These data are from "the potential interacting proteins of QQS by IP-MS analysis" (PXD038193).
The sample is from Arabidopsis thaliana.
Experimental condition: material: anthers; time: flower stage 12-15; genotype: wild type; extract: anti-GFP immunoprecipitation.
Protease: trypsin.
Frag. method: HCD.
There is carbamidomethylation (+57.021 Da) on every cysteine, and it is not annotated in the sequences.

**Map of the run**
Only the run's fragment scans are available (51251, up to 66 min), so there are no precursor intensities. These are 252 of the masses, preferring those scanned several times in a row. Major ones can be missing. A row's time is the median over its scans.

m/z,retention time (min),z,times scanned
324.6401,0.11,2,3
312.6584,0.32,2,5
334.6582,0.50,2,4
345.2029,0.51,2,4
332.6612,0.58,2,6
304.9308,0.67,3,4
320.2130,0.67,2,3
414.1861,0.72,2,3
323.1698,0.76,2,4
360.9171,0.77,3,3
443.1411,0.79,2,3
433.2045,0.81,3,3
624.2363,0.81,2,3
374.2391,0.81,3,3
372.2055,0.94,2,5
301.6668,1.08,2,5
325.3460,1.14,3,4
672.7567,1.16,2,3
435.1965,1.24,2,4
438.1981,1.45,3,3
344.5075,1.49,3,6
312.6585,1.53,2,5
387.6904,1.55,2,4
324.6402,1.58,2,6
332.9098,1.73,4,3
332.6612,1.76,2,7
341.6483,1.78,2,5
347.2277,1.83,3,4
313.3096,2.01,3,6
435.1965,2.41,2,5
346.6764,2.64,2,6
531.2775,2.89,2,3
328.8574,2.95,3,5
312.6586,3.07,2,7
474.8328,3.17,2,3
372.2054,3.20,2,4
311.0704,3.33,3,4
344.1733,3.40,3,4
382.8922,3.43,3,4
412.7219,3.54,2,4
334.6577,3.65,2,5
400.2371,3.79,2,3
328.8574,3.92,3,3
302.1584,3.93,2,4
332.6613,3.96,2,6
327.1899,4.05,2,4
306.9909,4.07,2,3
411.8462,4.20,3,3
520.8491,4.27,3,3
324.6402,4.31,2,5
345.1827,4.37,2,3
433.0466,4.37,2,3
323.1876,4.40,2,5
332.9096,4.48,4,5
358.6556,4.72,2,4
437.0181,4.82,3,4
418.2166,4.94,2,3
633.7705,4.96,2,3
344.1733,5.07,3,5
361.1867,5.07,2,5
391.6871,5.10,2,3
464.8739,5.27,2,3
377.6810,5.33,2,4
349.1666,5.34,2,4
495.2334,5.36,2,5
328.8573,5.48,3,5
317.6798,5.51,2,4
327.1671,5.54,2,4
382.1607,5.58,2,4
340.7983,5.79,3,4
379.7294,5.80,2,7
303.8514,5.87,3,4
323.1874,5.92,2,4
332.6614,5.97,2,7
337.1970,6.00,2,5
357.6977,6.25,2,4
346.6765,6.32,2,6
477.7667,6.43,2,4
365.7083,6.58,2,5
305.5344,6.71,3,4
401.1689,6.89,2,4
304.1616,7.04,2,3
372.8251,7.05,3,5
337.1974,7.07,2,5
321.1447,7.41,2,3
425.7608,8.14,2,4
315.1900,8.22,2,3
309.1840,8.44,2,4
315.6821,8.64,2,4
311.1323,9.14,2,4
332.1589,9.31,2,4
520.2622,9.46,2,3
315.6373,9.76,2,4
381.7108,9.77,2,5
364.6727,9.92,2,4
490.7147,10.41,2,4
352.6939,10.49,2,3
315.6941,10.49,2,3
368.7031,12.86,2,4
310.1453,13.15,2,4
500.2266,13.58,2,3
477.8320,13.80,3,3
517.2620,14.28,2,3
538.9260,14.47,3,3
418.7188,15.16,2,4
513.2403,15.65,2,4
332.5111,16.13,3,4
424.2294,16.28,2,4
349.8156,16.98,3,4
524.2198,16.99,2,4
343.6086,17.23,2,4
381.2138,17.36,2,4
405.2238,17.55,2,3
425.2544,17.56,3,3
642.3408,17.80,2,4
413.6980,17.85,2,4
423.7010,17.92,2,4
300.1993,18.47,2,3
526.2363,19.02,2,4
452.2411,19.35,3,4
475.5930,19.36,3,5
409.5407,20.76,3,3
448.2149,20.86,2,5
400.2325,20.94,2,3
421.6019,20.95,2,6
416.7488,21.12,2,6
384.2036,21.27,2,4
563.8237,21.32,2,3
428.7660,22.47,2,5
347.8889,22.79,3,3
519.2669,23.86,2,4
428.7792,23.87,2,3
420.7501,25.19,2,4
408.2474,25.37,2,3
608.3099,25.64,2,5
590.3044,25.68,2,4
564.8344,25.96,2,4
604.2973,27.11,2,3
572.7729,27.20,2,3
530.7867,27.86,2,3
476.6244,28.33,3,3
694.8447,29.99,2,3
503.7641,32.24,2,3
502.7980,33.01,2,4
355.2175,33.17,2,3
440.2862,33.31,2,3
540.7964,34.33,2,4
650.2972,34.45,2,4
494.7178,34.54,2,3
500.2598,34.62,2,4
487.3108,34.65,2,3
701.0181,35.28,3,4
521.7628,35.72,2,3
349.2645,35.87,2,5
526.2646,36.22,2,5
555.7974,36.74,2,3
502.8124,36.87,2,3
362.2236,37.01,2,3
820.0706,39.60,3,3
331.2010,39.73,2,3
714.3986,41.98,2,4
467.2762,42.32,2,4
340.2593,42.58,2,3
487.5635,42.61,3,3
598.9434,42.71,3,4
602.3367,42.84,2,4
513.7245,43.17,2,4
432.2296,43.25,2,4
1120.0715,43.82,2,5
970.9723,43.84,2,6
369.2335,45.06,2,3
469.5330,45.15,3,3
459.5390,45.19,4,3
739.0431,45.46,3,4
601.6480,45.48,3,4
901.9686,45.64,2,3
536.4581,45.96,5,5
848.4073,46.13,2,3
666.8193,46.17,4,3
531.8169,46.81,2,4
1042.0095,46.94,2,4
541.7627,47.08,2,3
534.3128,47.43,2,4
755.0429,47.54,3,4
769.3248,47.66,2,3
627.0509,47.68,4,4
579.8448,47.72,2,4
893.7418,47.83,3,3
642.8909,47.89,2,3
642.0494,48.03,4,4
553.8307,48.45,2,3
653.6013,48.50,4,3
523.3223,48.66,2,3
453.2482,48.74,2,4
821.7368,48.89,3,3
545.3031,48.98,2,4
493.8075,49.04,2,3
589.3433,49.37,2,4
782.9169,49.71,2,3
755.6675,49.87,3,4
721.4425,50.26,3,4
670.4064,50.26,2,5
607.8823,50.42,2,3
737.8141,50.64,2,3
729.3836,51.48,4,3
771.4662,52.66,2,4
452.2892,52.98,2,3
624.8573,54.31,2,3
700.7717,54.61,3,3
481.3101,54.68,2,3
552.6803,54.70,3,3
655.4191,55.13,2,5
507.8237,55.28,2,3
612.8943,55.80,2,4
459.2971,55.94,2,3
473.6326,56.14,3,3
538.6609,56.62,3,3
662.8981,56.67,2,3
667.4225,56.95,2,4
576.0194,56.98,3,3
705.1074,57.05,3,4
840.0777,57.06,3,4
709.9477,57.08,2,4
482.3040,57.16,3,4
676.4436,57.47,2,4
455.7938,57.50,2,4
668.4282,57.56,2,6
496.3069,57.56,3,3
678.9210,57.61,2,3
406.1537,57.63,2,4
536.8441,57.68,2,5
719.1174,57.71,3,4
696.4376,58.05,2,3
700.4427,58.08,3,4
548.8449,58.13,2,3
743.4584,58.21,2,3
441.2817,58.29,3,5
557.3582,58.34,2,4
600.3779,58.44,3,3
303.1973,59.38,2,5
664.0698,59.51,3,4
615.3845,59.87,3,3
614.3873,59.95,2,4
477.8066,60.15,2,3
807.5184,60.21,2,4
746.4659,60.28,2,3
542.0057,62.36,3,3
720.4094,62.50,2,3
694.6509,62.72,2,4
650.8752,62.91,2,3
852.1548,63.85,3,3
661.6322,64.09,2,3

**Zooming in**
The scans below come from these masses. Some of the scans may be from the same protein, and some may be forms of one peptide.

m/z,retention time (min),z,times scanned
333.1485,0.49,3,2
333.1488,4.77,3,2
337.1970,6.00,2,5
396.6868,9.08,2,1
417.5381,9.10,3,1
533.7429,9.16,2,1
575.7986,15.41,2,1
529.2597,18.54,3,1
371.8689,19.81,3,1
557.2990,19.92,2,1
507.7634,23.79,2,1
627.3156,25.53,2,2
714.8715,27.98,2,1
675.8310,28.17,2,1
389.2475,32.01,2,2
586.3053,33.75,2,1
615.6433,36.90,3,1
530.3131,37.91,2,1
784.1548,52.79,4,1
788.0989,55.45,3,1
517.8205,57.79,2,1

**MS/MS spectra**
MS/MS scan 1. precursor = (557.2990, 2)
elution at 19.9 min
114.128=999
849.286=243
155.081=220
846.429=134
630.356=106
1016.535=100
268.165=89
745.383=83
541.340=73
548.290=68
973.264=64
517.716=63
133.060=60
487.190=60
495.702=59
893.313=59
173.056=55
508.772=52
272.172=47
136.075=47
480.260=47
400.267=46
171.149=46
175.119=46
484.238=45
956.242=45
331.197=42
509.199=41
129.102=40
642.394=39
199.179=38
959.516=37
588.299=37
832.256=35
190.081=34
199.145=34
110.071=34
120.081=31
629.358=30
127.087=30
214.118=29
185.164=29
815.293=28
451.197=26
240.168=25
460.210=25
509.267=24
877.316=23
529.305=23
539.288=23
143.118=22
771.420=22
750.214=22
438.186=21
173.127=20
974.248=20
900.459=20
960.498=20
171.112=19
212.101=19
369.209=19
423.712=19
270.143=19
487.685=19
Peaks accounted for: {"y1": 175.119, "y2": 272.172, "y3": 400.267, "y4": 529.305, "y5": 630.356, "y6": 745.383, "y7": 846.429, "y7^2+": 423.712, "y8": 959.516, "y8^2+": 480.260, "y9": 1016.535, "y9^2+": 508.772, "b2": 155.081, "b3": 268.165, "b4": 369.209, "b5": 484.238, "a2": 127.087, "a3": 240.168, "prec-H2O^2+": 548.290}
Candidates: {"PGLTDTEKPR": "99%"}

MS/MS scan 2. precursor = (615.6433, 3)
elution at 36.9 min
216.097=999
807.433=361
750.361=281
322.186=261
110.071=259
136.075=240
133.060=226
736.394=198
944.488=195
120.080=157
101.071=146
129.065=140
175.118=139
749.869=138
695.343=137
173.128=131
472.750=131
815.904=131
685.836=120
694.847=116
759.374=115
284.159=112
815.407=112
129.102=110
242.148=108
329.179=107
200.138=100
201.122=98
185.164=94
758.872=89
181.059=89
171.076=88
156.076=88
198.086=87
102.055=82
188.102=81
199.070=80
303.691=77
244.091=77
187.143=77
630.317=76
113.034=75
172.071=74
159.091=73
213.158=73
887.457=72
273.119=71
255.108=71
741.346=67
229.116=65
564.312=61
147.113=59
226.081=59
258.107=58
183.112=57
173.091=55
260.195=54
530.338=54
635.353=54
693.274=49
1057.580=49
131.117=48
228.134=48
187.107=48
Peaks accounted for: {"y1": 175.118, "y2": 322.186, "y4": 564.312, "y5": 635.353, "y6": 736.394, "y7": 807.433, "y8": 944.488, "y8^2+": 472.750, "y9": 1057.580, "y11^2+": 630.317, "y12^2+": 694.847, "y13^2+": 758.872, "y14^2+": 815.407, "b2": 216.097, "b3": 329.179, "y12-H2O^2+": 685.836, "y13-H2O^2+": 749.869, "y13-NH3^2+": 750.361, "b2-H2O": 198.086, "b2-NH3": 199.070, "a2": 188.102, "internal AT": 173.091, "internal NI-CO": 200.138, "internal DL-CO": 201.122, "internal NI": 228.134, "internal DL": 229.116, "internal IQ": 242.148, "internal QE": 258.107, "Imm-Q": 101.071, "Imm-E": 102.055, "Imm-H": 110.071, "Imm-F": 120.080, "y12^2+ isotope": 695.343, "y13^2+ isotope": 759.374, "y14^2+ isotope": 815.904}
Candidates: {"TNIQESDLHATALEFR": "99%"}

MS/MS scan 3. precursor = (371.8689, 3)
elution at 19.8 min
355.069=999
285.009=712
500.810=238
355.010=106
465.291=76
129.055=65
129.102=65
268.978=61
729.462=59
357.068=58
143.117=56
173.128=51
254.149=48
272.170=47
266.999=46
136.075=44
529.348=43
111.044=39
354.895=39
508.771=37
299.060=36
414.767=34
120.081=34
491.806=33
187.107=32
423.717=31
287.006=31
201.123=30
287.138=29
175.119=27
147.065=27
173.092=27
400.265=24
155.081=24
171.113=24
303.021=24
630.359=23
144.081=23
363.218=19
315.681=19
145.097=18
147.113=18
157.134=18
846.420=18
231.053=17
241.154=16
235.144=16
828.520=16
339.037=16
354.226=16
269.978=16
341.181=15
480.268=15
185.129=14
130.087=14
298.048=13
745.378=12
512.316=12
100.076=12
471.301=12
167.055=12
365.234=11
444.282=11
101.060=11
Same neutral mass as scan 1, at another charge and at about the same time. Recurring here: that scan's y1, y2, y3, y5, y6, y7, y7^2+ and y9^2+.
Peaks accounted for: {"y1": 175.119, "y2": 272.170, "y3": 400.265, "y5": 630.359, "y5^2+": 315.681, "y6": 745.378, "y7": 846.420, "y7^2+": 423.717, "y9^2+": 508.771, "b2": 155.081}
Candidates: {"PGLTDTEKPR": "90%"}

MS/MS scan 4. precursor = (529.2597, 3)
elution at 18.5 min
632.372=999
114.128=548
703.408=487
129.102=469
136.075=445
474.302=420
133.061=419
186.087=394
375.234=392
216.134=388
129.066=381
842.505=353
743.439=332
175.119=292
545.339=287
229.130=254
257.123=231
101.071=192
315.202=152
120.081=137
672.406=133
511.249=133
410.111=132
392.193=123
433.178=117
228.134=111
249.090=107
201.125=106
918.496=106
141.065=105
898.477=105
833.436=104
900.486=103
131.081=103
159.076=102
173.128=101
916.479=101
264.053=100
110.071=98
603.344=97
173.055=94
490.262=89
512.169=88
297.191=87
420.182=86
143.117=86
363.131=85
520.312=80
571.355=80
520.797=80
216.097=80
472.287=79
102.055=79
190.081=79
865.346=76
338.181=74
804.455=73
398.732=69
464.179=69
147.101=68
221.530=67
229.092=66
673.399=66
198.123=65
Peaks accounted for: {"y1": 175.119, "y3": 375.234, "y4": 474.302, "y5": 545.339, "y6": 632.372, "y7": 703.408, "y8": 804.455, "y9": 918.496, "b2": 129.066, "b3": 186.087, "b4": 257.123, "y9-H2O": 900.486, "b9-H2O": 865.346, "a2": 101.071, "a4": 229.130, "internal AS-CO": 131.081, "internal AS-H2O": 141.065, "internal AS": 159.076, "internal VT-CO": 173.128, "internal VT": 201.125, "internal NT": 216.097, "internal TM[Oxidation]": 249.090, "internal TM[Oxidation]N": 363.131, "internal TM[Oxidation]NT": 464.179, "Imm-Y": 136.075}
Candidates: {"AGGAYTM[Oxidation]NTASAVTVR": "99%"}

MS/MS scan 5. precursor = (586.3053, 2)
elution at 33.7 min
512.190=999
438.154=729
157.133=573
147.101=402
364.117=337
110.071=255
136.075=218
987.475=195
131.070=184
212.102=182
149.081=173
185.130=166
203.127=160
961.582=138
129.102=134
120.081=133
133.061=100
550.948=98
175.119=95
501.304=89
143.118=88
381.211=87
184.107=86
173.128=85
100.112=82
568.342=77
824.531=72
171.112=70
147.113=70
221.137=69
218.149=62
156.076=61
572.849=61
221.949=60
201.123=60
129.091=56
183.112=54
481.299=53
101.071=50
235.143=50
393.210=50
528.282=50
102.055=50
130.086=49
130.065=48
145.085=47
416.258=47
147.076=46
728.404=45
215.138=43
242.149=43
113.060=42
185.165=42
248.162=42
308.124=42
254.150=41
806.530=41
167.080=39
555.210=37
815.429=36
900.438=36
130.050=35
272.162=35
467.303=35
Peaks accounted for: {"y1": 147.113, "y2": 218.149, "y3": 381.211, "y4": 528.282, "y6": 728.404, "y8": 900.438, "y9": 987.475, "b2": 185.130, "b3": 272.162, "y1-H2O": 129.102, "y1-NH3": 130.086, "y2-NH3": 201.123, "b3-H2O": 254.150, "a2": 157.133, "Imm-F": 120.081, "Imm-Y": 136.075}
Candidates: {"ALSGDSLFYAK": "95%"}

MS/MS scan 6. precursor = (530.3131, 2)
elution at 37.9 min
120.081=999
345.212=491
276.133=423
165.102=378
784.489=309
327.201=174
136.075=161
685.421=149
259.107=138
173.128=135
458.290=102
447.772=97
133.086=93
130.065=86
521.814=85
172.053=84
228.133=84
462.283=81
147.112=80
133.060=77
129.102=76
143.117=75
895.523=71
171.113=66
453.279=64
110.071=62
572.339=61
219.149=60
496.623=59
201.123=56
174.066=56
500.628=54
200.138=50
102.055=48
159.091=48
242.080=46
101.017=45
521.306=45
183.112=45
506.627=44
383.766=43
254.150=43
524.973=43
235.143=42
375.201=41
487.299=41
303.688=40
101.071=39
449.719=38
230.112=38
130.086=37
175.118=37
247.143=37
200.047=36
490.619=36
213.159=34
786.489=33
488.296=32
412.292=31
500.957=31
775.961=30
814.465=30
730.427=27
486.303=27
Peaks accounted for: {"y1": 147.112, "y3": 345.212, "y5": 572.339, "y6": 685.421, "y7": 784.489, "b2": 276.133, "b3": 375.201, "y1-H2O": 129.102, "y1-NH3": 130.086, "y3-H2O": 327.201, "y8-NH3": 895.523, "y8-H2O^2+": 447.772, "b2-NH3": 259.107, "prec-H2O^2+": 521.306, "internal QV-CO": 200.138, "internal VL": 213.159, "internal QV": 228.133, "Imm-Q": 101.071, "Imm-F": 120.081}
Candidates: {"FQVLNIPTK": "99%"}

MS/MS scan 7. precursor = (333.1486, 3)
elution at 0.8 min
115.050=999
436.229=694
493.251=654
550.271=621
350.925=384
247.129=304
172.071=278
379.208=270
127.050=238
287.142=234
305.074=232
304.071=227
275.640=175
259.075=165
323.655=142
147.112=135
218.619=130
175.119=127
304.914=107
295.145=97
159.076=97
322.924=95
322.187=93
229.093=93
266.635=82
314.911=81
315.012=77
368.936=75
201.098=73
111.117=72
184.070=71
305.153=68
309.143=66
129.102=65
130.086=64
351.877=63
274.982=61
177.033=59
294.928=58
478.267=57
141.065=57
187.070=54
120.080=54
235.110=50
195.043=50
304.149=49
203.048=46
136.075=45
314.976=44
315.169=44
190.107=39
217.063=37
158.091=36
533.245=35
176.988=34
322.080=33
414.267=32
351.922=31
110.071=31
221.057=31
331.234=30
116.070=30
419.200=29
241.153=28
Peaks accounted for: {"y1": 175.119, "y4": 436.229, "y4^2+": 218.619, "y5": 493.251, "y5^2+": 247.129, "y6": 550.271, "y6^2+": 275.640, "y7^2+": 304.149, "y1-NH3": 158.091, "y4-NH3": 419.200, "y6-NH3": 533.245, "internal GGG": 172.071, "Imm-F": 120.080}
Candidates: {"WDSGGGFGGR with an M+2 precursor": "80%", "something unlisted": "20%"}

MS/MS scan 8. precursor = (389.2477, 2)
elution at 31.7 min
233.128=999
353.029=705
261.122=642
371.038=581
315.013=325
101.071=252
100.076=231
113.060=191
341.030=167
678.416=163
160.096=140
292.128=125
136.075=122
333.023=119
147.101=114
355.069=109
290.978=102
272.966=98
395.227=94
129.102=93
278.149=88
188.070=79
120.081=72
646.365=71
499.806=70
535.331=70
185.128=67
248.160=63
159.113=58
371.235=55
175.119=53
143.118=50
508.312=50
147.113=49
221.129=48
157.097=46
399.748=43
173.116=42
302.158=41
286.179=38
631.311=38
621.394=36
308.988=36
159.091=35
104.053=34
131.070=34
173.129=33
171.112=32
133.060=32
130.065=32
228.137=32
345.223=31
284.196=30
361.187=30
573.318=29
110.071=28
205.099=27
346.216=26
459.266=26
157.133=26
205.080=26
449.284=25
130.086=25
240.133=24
Peaks accounted for: {"y1": 147.113, "y2": 248.160, "y3": 395.227, "y4": 508.312, "y5": 621.394, "y6": 678.416, "b2": 157.097, "y1-NH3": 130.086, "a2": 129.102, "Imm-F": 120.081}
Candidates: {"VGLIFTK": "90%"}

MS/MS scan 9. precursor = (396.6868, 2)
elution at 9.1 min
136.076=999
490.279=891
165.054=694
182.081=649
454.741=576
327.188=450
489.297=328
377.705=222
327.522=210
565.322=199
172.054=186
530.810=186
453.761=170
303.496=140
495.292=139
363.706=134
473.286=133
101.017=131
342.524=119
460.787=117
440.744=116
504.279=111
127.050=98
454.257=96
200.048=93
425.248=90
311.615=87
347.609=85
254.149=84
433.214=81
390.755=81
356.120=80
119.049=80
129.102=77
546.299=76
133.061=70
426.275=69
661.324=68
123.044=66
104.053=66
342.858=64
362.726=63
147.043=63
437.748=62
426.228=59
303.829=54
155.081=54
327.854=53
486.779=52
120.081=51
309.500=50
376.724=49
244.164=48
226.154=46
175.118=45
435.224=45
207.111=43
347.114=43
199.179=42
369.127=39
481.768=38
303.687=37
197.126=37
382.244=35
Peaks accounted for: {"y1": 175.118, "y4": 433.214, "y5": 546.299, "y6": 661.324, "Imm-M": 104.053}
Candidates: {"MDISGNR": "70%", "something unlisted": "30%"}

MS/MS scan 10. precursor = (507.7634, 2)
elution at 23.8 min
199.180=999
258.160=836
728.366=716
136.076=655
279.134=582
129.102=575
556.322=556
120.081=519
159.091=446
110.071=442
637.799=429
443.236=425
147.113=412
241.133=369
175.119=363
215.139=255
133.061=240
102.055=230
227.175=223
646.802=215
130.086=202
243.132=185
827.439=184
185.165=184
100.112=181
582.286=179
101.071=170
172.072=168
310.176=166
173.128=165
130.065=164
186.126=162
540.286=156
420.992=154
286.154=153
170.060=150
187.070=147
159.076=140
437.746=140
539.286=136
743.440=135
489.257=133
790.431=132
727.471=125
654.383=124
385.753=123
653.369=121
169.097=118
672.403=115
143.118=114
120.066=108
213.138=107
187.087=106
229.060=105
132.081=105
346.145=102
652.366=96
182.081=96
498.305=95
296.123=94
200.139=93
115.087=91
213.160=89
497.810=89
Peaks accounted for: none made
Candidates: no confident match

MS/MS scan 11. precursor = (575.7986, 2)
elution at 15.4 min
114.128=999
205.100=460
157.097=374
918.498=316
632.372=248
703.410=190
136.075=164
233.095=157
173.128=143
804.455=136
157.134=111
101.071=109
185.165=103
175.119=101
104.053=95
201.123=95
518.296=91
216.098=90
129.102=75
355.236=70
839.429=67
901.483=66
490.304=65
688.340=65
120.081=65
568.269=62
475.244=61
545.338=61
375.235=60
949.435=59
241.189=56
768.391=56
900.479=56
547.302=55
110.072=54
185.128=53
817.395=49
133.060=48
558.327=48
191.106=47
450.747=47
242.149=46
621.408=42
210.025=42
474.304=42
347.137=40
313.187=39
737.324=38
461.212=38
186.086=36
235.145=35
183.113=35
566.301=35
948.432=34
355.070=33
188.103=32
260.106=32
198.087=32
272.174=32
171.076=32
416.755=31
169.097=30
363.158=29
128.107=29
Against scan 4, this peptide measures about 435.17 Da lighter. Shared peaks include that scan's y1, y3, y4, y5, y6, y7, y8 and y9.
Peaks accounted for: {"y1": 175.119, "y3": 375.235, "y4": 474.304, "y5": 545.338, "y6": 632.372, "y7": 703.410, "y8": 804.455, "y9": 918.498, "b2": 233.095, "b3": 347.137, "y9-H2O^2+": 450.747, "a2": 205.100, "Imm-M": 104.053}
Candidates: {"TMNTASAVTVR": "99%"}

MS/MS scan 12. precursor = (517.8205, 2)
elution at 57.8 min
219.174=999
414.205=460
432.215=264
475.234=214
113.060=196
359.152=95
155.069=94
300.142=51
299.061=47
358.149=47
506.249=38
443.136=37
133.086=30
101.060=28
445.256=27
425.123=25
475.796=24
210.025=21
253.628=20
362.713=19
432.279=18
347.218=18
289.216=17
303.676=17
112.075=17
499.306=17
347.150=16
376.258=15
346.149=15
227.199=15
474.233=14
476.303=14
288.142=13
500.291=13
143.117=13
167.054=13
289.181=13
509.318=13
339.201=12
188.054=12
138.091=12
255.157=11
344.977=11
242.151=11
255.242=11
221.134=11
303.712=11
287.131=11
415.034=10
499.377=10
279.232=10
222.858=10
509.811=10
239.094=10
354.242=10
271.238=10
Peaks accounted for: none made
Candidates: unassigned

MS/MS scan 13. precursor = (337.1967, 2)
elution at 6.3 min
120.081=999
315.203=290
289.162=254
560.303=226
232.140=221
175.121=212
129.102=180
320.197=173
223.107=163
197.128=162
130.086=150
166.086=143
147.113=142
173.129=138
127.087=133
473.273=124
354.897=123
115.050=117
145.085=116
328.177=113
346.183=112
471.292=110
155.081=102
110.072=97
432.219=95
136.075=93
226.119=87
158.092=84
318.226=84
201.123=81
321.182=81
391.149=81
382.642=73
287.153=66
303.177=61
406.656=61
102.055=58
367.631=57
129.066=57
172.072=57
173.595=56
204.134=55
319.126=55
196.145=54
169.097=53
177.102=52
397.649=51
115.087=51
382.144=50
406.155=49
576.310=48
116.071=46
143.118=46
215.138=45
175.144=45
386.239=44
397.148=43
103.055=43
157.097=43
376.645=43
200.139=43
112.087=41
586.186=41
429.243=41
Peaks accounted for: {"y1": 147.113, "y3": 315.203, "y4": 386.239, "y5": 473.273, "y6": 560.303, "b2": 201.123, "y1-H2O": 129.102, "y1-NH3": 130.086, "y2-H2O": 200.139, "a2": 173.129}
Candidates: {"LSSAPAK": "99%"}

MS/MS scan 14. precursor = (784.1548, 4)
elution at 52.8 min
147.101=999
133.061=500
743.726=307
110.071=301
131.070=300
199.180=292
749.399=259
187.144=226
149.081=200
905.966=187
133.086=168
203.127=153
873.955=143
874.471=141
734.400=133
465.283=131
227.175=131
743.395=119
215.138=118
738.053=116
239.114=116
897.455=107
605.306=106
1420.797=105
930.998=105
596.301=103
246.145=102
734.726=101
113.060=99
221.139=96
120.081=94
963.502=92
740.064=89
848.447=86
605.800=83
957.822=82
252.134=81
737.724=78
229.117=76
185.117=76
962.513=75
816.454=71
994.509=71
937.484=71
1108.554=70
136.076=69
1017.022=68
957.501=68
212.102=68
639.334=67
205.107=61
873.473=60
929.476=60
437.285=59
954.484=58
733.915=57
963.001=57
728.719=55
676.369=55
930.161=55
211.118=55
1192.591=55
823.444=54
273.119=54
Peaks accounted for: none made
Candidates: no confident match

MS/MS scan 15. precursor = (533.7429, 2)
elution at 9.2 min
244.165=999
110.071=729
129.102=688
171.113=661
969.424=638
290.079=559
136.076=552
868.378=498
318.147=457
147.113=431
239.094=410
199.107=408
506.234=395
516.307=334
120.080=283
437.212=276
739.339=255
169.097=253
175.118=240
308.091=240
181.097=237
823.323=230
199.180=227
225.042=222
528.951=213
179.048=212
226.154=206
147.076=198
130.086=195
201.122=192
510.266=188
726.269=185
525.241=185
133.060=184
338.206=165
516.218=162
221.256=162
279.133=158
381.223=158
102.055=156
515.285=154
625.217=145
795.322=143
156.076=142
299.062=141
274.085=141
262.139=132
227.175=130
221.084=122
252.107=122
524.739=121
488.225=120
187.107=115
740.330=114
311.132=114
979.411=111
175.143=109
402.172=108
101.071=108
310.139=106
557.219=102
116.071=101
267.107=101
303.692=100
Peaks accounted for: {"y1": 147.113, "y2": 244.165, "y3": 381.223, "y4": 510.266, "y6": 739.339, "y7": 868.378, "y8": 969.424, "b2": 199.107, "b5": 557.219, "b7": 823.323, "y1-H2O": 129.102, "y1-NH3": 130.086, "y2-H2O": 226.154, "b2-H2O": 181.097, "b3-H2O": 310.139, "a2": 171.113, "a7": 795.322, "prec-H2O^2+": 524.739, "Imm-E": 102.055, "Imm-H": 110.071}
Candidates: {"PTENDEHPK": "99%"}

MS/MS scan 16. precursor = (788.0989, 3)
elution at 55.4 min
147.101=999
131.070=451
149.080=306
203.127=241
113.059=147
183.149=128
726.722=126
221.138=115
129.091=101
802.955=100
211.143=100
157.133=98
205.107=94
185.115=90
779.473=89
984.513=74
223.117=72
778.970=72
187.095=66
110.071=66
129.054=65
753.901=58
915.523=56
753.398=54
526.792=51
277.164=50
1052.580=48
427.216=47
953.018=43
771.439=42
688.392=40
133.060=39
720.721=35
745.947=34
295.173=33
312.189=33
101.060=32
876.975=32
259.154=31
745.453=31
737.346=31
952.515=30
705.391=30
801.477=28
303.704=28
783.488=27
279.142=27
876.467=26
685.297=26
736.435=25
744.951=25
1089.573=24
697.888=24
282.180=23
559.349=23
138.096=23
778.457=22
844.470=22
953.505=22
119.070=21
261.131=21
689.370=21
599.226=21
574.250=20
Peaks accounted for: {"y5": 559.349, "y6": 688.392, "y7": 801.477, "y8": 915.523, "y9": 1052.580, "y9^2+": 526.792, "y13^2+": 697.888, "y15^2+": 802.955, "y16^2+": 876.467, "y18^2+": 984.513, "y20^2+": 1089.573, "y20^3+": 726.722, "b3": 282.180, "y13-NH3^2+": 689.370, "y16-CH4SO^2+": 844.470, "y18-CH4SO^2+": 952.515, "a2": 157.133, "Imm-H": 110.071, "y16^2+ isotope": 876.975, "y18-CH4SO^2+ isotope": 953.018}
Candidates: {"ALPLTDM[Oxidation]PLGTAIHNIEITLGR": "90%"}

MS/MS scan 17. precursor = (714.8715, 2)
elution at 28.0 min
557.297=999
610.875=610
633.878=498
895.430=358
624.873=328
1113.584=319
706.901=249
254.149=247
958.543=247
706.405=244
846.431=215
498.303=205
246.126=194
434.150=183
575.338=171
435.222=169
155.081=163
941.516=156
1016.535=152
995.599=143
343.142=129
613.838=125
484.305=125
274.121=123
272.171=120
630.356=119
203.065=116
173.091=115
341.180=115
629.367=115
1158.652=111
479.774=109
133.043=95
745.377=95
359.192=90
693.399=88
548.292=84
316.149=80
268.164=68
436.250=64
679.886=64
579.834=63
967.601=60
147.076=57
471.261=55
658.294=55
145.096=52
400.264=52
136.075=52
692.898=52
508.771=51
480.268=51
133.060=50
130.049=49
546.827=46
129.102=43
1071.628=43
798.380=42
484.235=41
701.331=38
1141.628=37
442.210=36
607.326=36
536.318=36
Against scan 3, this peptide measures about 315.14 Da heavier. Recurring here: scan 3's y2, y3, y5, y6, y7 and y9^2+.
Peaks accounted for: {"y2": 272.171, "y3": 400.264, "y5": 630.356, "y6": 745.377, "y7": 846.431, "y9": 1016.535, "y9^2+": 508.771, "y10": 1113.584, "y10^2+": 557.297, "y11^2+": 613.838, "b2": 203.065, "b3": 316.149, "y8-H2O^2+": 471.261, "y10-H2O^2+": 548.292, "internal LPG": 268.164, "internal TEK-H2O": 341.180, "internal TEK": 359.192, "internal PGLTD": 484.235}
Candidates: {"SDLPGLTDTEKPR": "99%"}

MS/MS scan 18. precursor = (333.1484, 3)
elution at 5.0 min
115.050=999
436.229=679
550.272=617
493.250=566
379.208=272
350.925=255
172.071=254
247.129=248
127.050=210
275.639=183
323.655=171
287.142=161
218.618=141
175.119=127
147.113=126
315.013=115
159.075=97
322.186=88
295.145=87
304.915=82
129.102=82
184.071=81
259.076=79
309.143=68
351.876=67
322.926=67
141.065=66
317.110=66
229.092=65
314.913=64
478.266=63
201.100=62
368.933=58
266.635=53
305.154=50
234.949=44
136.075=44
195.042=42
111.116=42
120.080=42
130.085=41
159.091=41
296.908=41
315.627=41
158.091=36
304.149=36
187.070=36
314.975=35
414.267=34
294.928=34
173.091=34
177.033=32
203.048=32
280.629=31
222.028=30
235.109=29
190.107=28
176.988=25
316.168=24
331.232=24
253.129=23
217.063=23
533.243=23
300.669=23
Peaks accounted for: {"y1": 175.119, "y4": 436.229, "y4^2+": 218.618, "y5": 493.250, "y5^2+": 247.129, "y6": 550.272, "y6^2+": 275.639, "y7^2+": 304.149, "y1-NH3": 158.091, "y6-NH3": 533.243, "internal GGG": 172.071, "internal DSGG": 317.110, "Imm-F": 120.080, "Imm-W": 159.091}
Candidates: {"WDSGGGFGGR with an M+2 precursor": "75%", "WDSGGGGFGR with an M+2 precursor": "5%", "something unlisted": "20%"}
Two adjacent residues could be the other way round.

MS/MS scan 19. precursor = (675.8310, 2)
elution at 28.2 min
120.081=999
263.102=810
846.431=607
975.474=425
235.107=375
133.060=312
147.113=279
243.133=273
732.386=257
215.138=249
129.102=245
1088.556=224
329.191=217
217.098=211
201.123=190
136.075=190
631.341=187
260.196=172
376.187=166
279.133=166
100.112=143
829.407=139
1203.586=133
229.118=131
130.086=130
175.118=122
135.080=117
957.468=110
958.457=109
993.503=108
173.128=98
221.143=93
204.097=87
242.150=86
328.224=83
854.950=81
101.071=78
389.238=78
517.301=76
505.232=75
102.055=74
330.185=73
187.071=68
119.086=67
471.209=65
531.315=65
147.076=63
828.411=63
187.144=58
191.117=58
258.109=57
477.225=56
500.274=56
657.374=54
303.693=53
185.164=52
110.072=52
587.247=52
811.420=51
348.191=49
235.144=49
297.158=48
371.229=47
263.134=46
Peaks accounted for: {"y1": 147.113, "y2": 260.196, "y3": 389.238, "y4": 517.301, "y5": 631.341, "y6": 732.386, "y7": 846.431, "y8": 975.474, "y9": 1088.556, "y10": 1203.586, "b2": 263.102, "b3": 376.187, "b4": 505.232, "y1-H2O": 129.102, "y1-NH3": 130.086, "y3-H2O": 371.229, "y4-NH3": 500.274, "y7-NH3": 829.407, "y8-H2O": 957.468, "a2": 235.107, "a3": 348.191, "internal DL-CO": 201.123, "internal LE-CO": 215.138, "internal DL": 229.118, "internal LE": 243.133, "internal QE": 258.109, "Imm-Q": 101.071, "Imm-E": 102.055, "Imm-F": 120.081}
Candidates: {"FDLENTNQELK": "99%"}

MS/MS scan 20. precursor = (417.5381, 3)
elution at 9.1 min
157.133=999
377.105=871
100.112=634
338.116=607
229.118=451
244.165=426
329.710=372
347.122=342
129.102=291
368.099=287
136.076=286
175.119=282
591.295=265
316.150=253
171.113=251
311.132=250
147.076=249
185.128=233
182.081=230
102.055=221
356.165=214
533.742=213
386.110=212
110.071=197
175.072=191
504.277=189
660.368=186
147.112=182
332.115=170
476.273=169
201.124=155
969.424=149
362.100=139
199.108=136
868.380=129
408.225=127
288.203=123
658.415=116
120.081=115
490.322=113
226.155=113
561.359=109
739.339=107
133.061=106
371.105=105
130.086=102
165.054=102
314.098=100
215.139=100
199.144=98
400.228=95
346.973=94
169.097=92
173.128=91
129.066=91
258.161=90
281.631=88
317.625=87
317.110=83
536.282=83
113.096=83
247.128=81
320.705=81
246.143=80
Compared with scan 15, the neutral mass is about 184.12 Da heavier. Shared peaks include that scan's y1, y2, y6, y7 and y8.
Peaks accounted for: {"y1": 147.112, "y2": 244.165, "y6": 739.339, "y7": 868.380, "y8": 969.424, "y9^2+": 533.742, "y9^3+": 356.165, "b2": 185.128, "y1-H2O": 129.102, "y1-NH3": 130.086, "y2-H2O": 226.155, "a2": 157.133, "Imm-E": 102.055, "Imm-H": 110.071}
Candidates: {"ALPTENDEHPK": "99%"}

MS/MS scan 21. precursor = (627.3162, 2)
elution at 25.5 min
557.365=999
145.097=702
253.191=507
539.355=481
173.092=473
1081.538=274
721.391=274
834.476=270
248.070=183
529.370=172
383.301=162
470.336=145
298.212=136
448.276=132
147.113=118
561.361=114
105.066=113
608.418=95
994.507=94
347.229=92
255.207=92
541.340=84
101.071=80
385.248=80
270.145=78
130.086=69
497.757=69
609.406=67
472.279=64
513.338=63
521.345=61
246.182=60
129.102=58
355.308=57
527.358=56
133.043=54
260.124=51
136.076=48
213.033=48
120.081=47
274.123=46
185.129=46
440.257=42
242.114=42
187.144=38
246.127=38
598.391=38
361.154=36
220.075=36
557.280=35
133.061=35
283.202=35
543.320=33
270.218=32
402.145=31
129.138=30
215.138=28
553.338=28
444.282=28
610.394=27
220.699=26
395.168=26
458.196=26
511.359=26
Peaks accounted for: {"y1": 147.113, "y2": 246.182, "y3": 347.229, "y4": 448.276, "y5": 561.361, "y6": 721.391, "y7": 834.476, "y8": 994.507, "y8^2+": 497.757, "y9": 1081.538, "b2": 173.092, "b3": 260.124, "y1-H2O": 129.102, "y1-NH3": 130.086, "b3-H2O": 242.114, "b4-H2O": 402.145, "a2": 145.097, "internal SCL": 361.154, "Imm-C(cam)": 133.043}
Candidates: {"TASCLCLTTVK": "99%"}

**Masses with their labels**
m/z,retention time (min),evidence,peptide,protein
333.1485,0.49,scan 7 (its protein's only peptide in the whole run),WDSGGGFGGR with an M+2 precursor (uncertain),"RH40, if the peptide is right (rests on one peptide)"
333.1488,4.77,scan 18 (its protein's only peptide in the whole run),WDSGGGFGGR with an M+2 precursor (uncertain),"RH40, if the peptide is right (rests on one peptide)"
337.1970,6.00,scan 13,LSSAPAK,RPS6B
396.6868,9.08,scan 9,MDISGNR (uncertain),"RPS7C (or a close relative), if the peptide is right"
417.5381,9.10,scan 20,ALPTENDEHPK,RPL18AC
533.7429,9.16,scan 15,PTENDEHPK,RPL18AC
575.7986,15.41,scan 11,TMNTASAVTVR,RPL37AC (or a close relative)
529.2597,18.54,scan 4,AGGAYTM[Oxidation]NTASAVTVR,RPL37AC (or a close relative)
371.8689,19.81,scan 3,PGLTDTEKPR,RPS6B (or a close relative)
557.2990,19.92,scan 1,PGLTDTEKPR,RPS6B (or a close relative)
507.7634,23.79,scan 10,no label,-
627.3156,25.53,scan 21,TASCLCLTTVK,RPL7AA
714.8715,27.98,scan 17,SDLPGLTDTEKPR,RPS6B
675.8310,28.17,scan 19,FDLENTNQELK,RPS7C (or a close relative)
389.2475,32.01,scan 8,VGLIFTK,RPP0B (or a close relative)
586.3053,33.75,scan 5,ALSGDSLFYAK,At1g62020 (or a close relative)
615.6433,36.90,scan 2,TNIQESDLHATALEFR,TPS10
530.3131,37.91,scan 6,FQVLNIPTK,RPP0B (or a close relative)
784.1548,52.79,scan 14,no label,-
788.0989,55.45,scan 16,ALPLTDM[Oxidation]PLGTAIHNIEITLGR,rpl2-A
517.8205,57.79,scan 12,no label,-

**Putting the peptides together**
- Scans 1, 3, 13 and 17: 3 peptides of Small ribosomal subunit protein eS6y (RPS6B, P51430). These scans cover residues 121-133 and 239-245 of its 249 residues. 1 of the peptides could also come from a close relative.
- Scans 4 and 11: 2 peptides of Large ribosomal subunit protein eL43y (RPL37AC, Q8RXU5). These scans cover residues 65-80 of its 92 residues. Each could also come from a close relative.
- Scans 6 and 8: 2 peptides of Large ribosomal subunit protein uL10y (RPP0B, Q42112). These scans cover residues 88-94 and 140-148 of its 320 residues. Each could also come from a close relative.
- Scans 15 and 20: 2 peptides of Large ribosomal subunit protein eL20x (RPL18AC, Q9LUD4). These scans cover residues 15-25 of its 178 residues.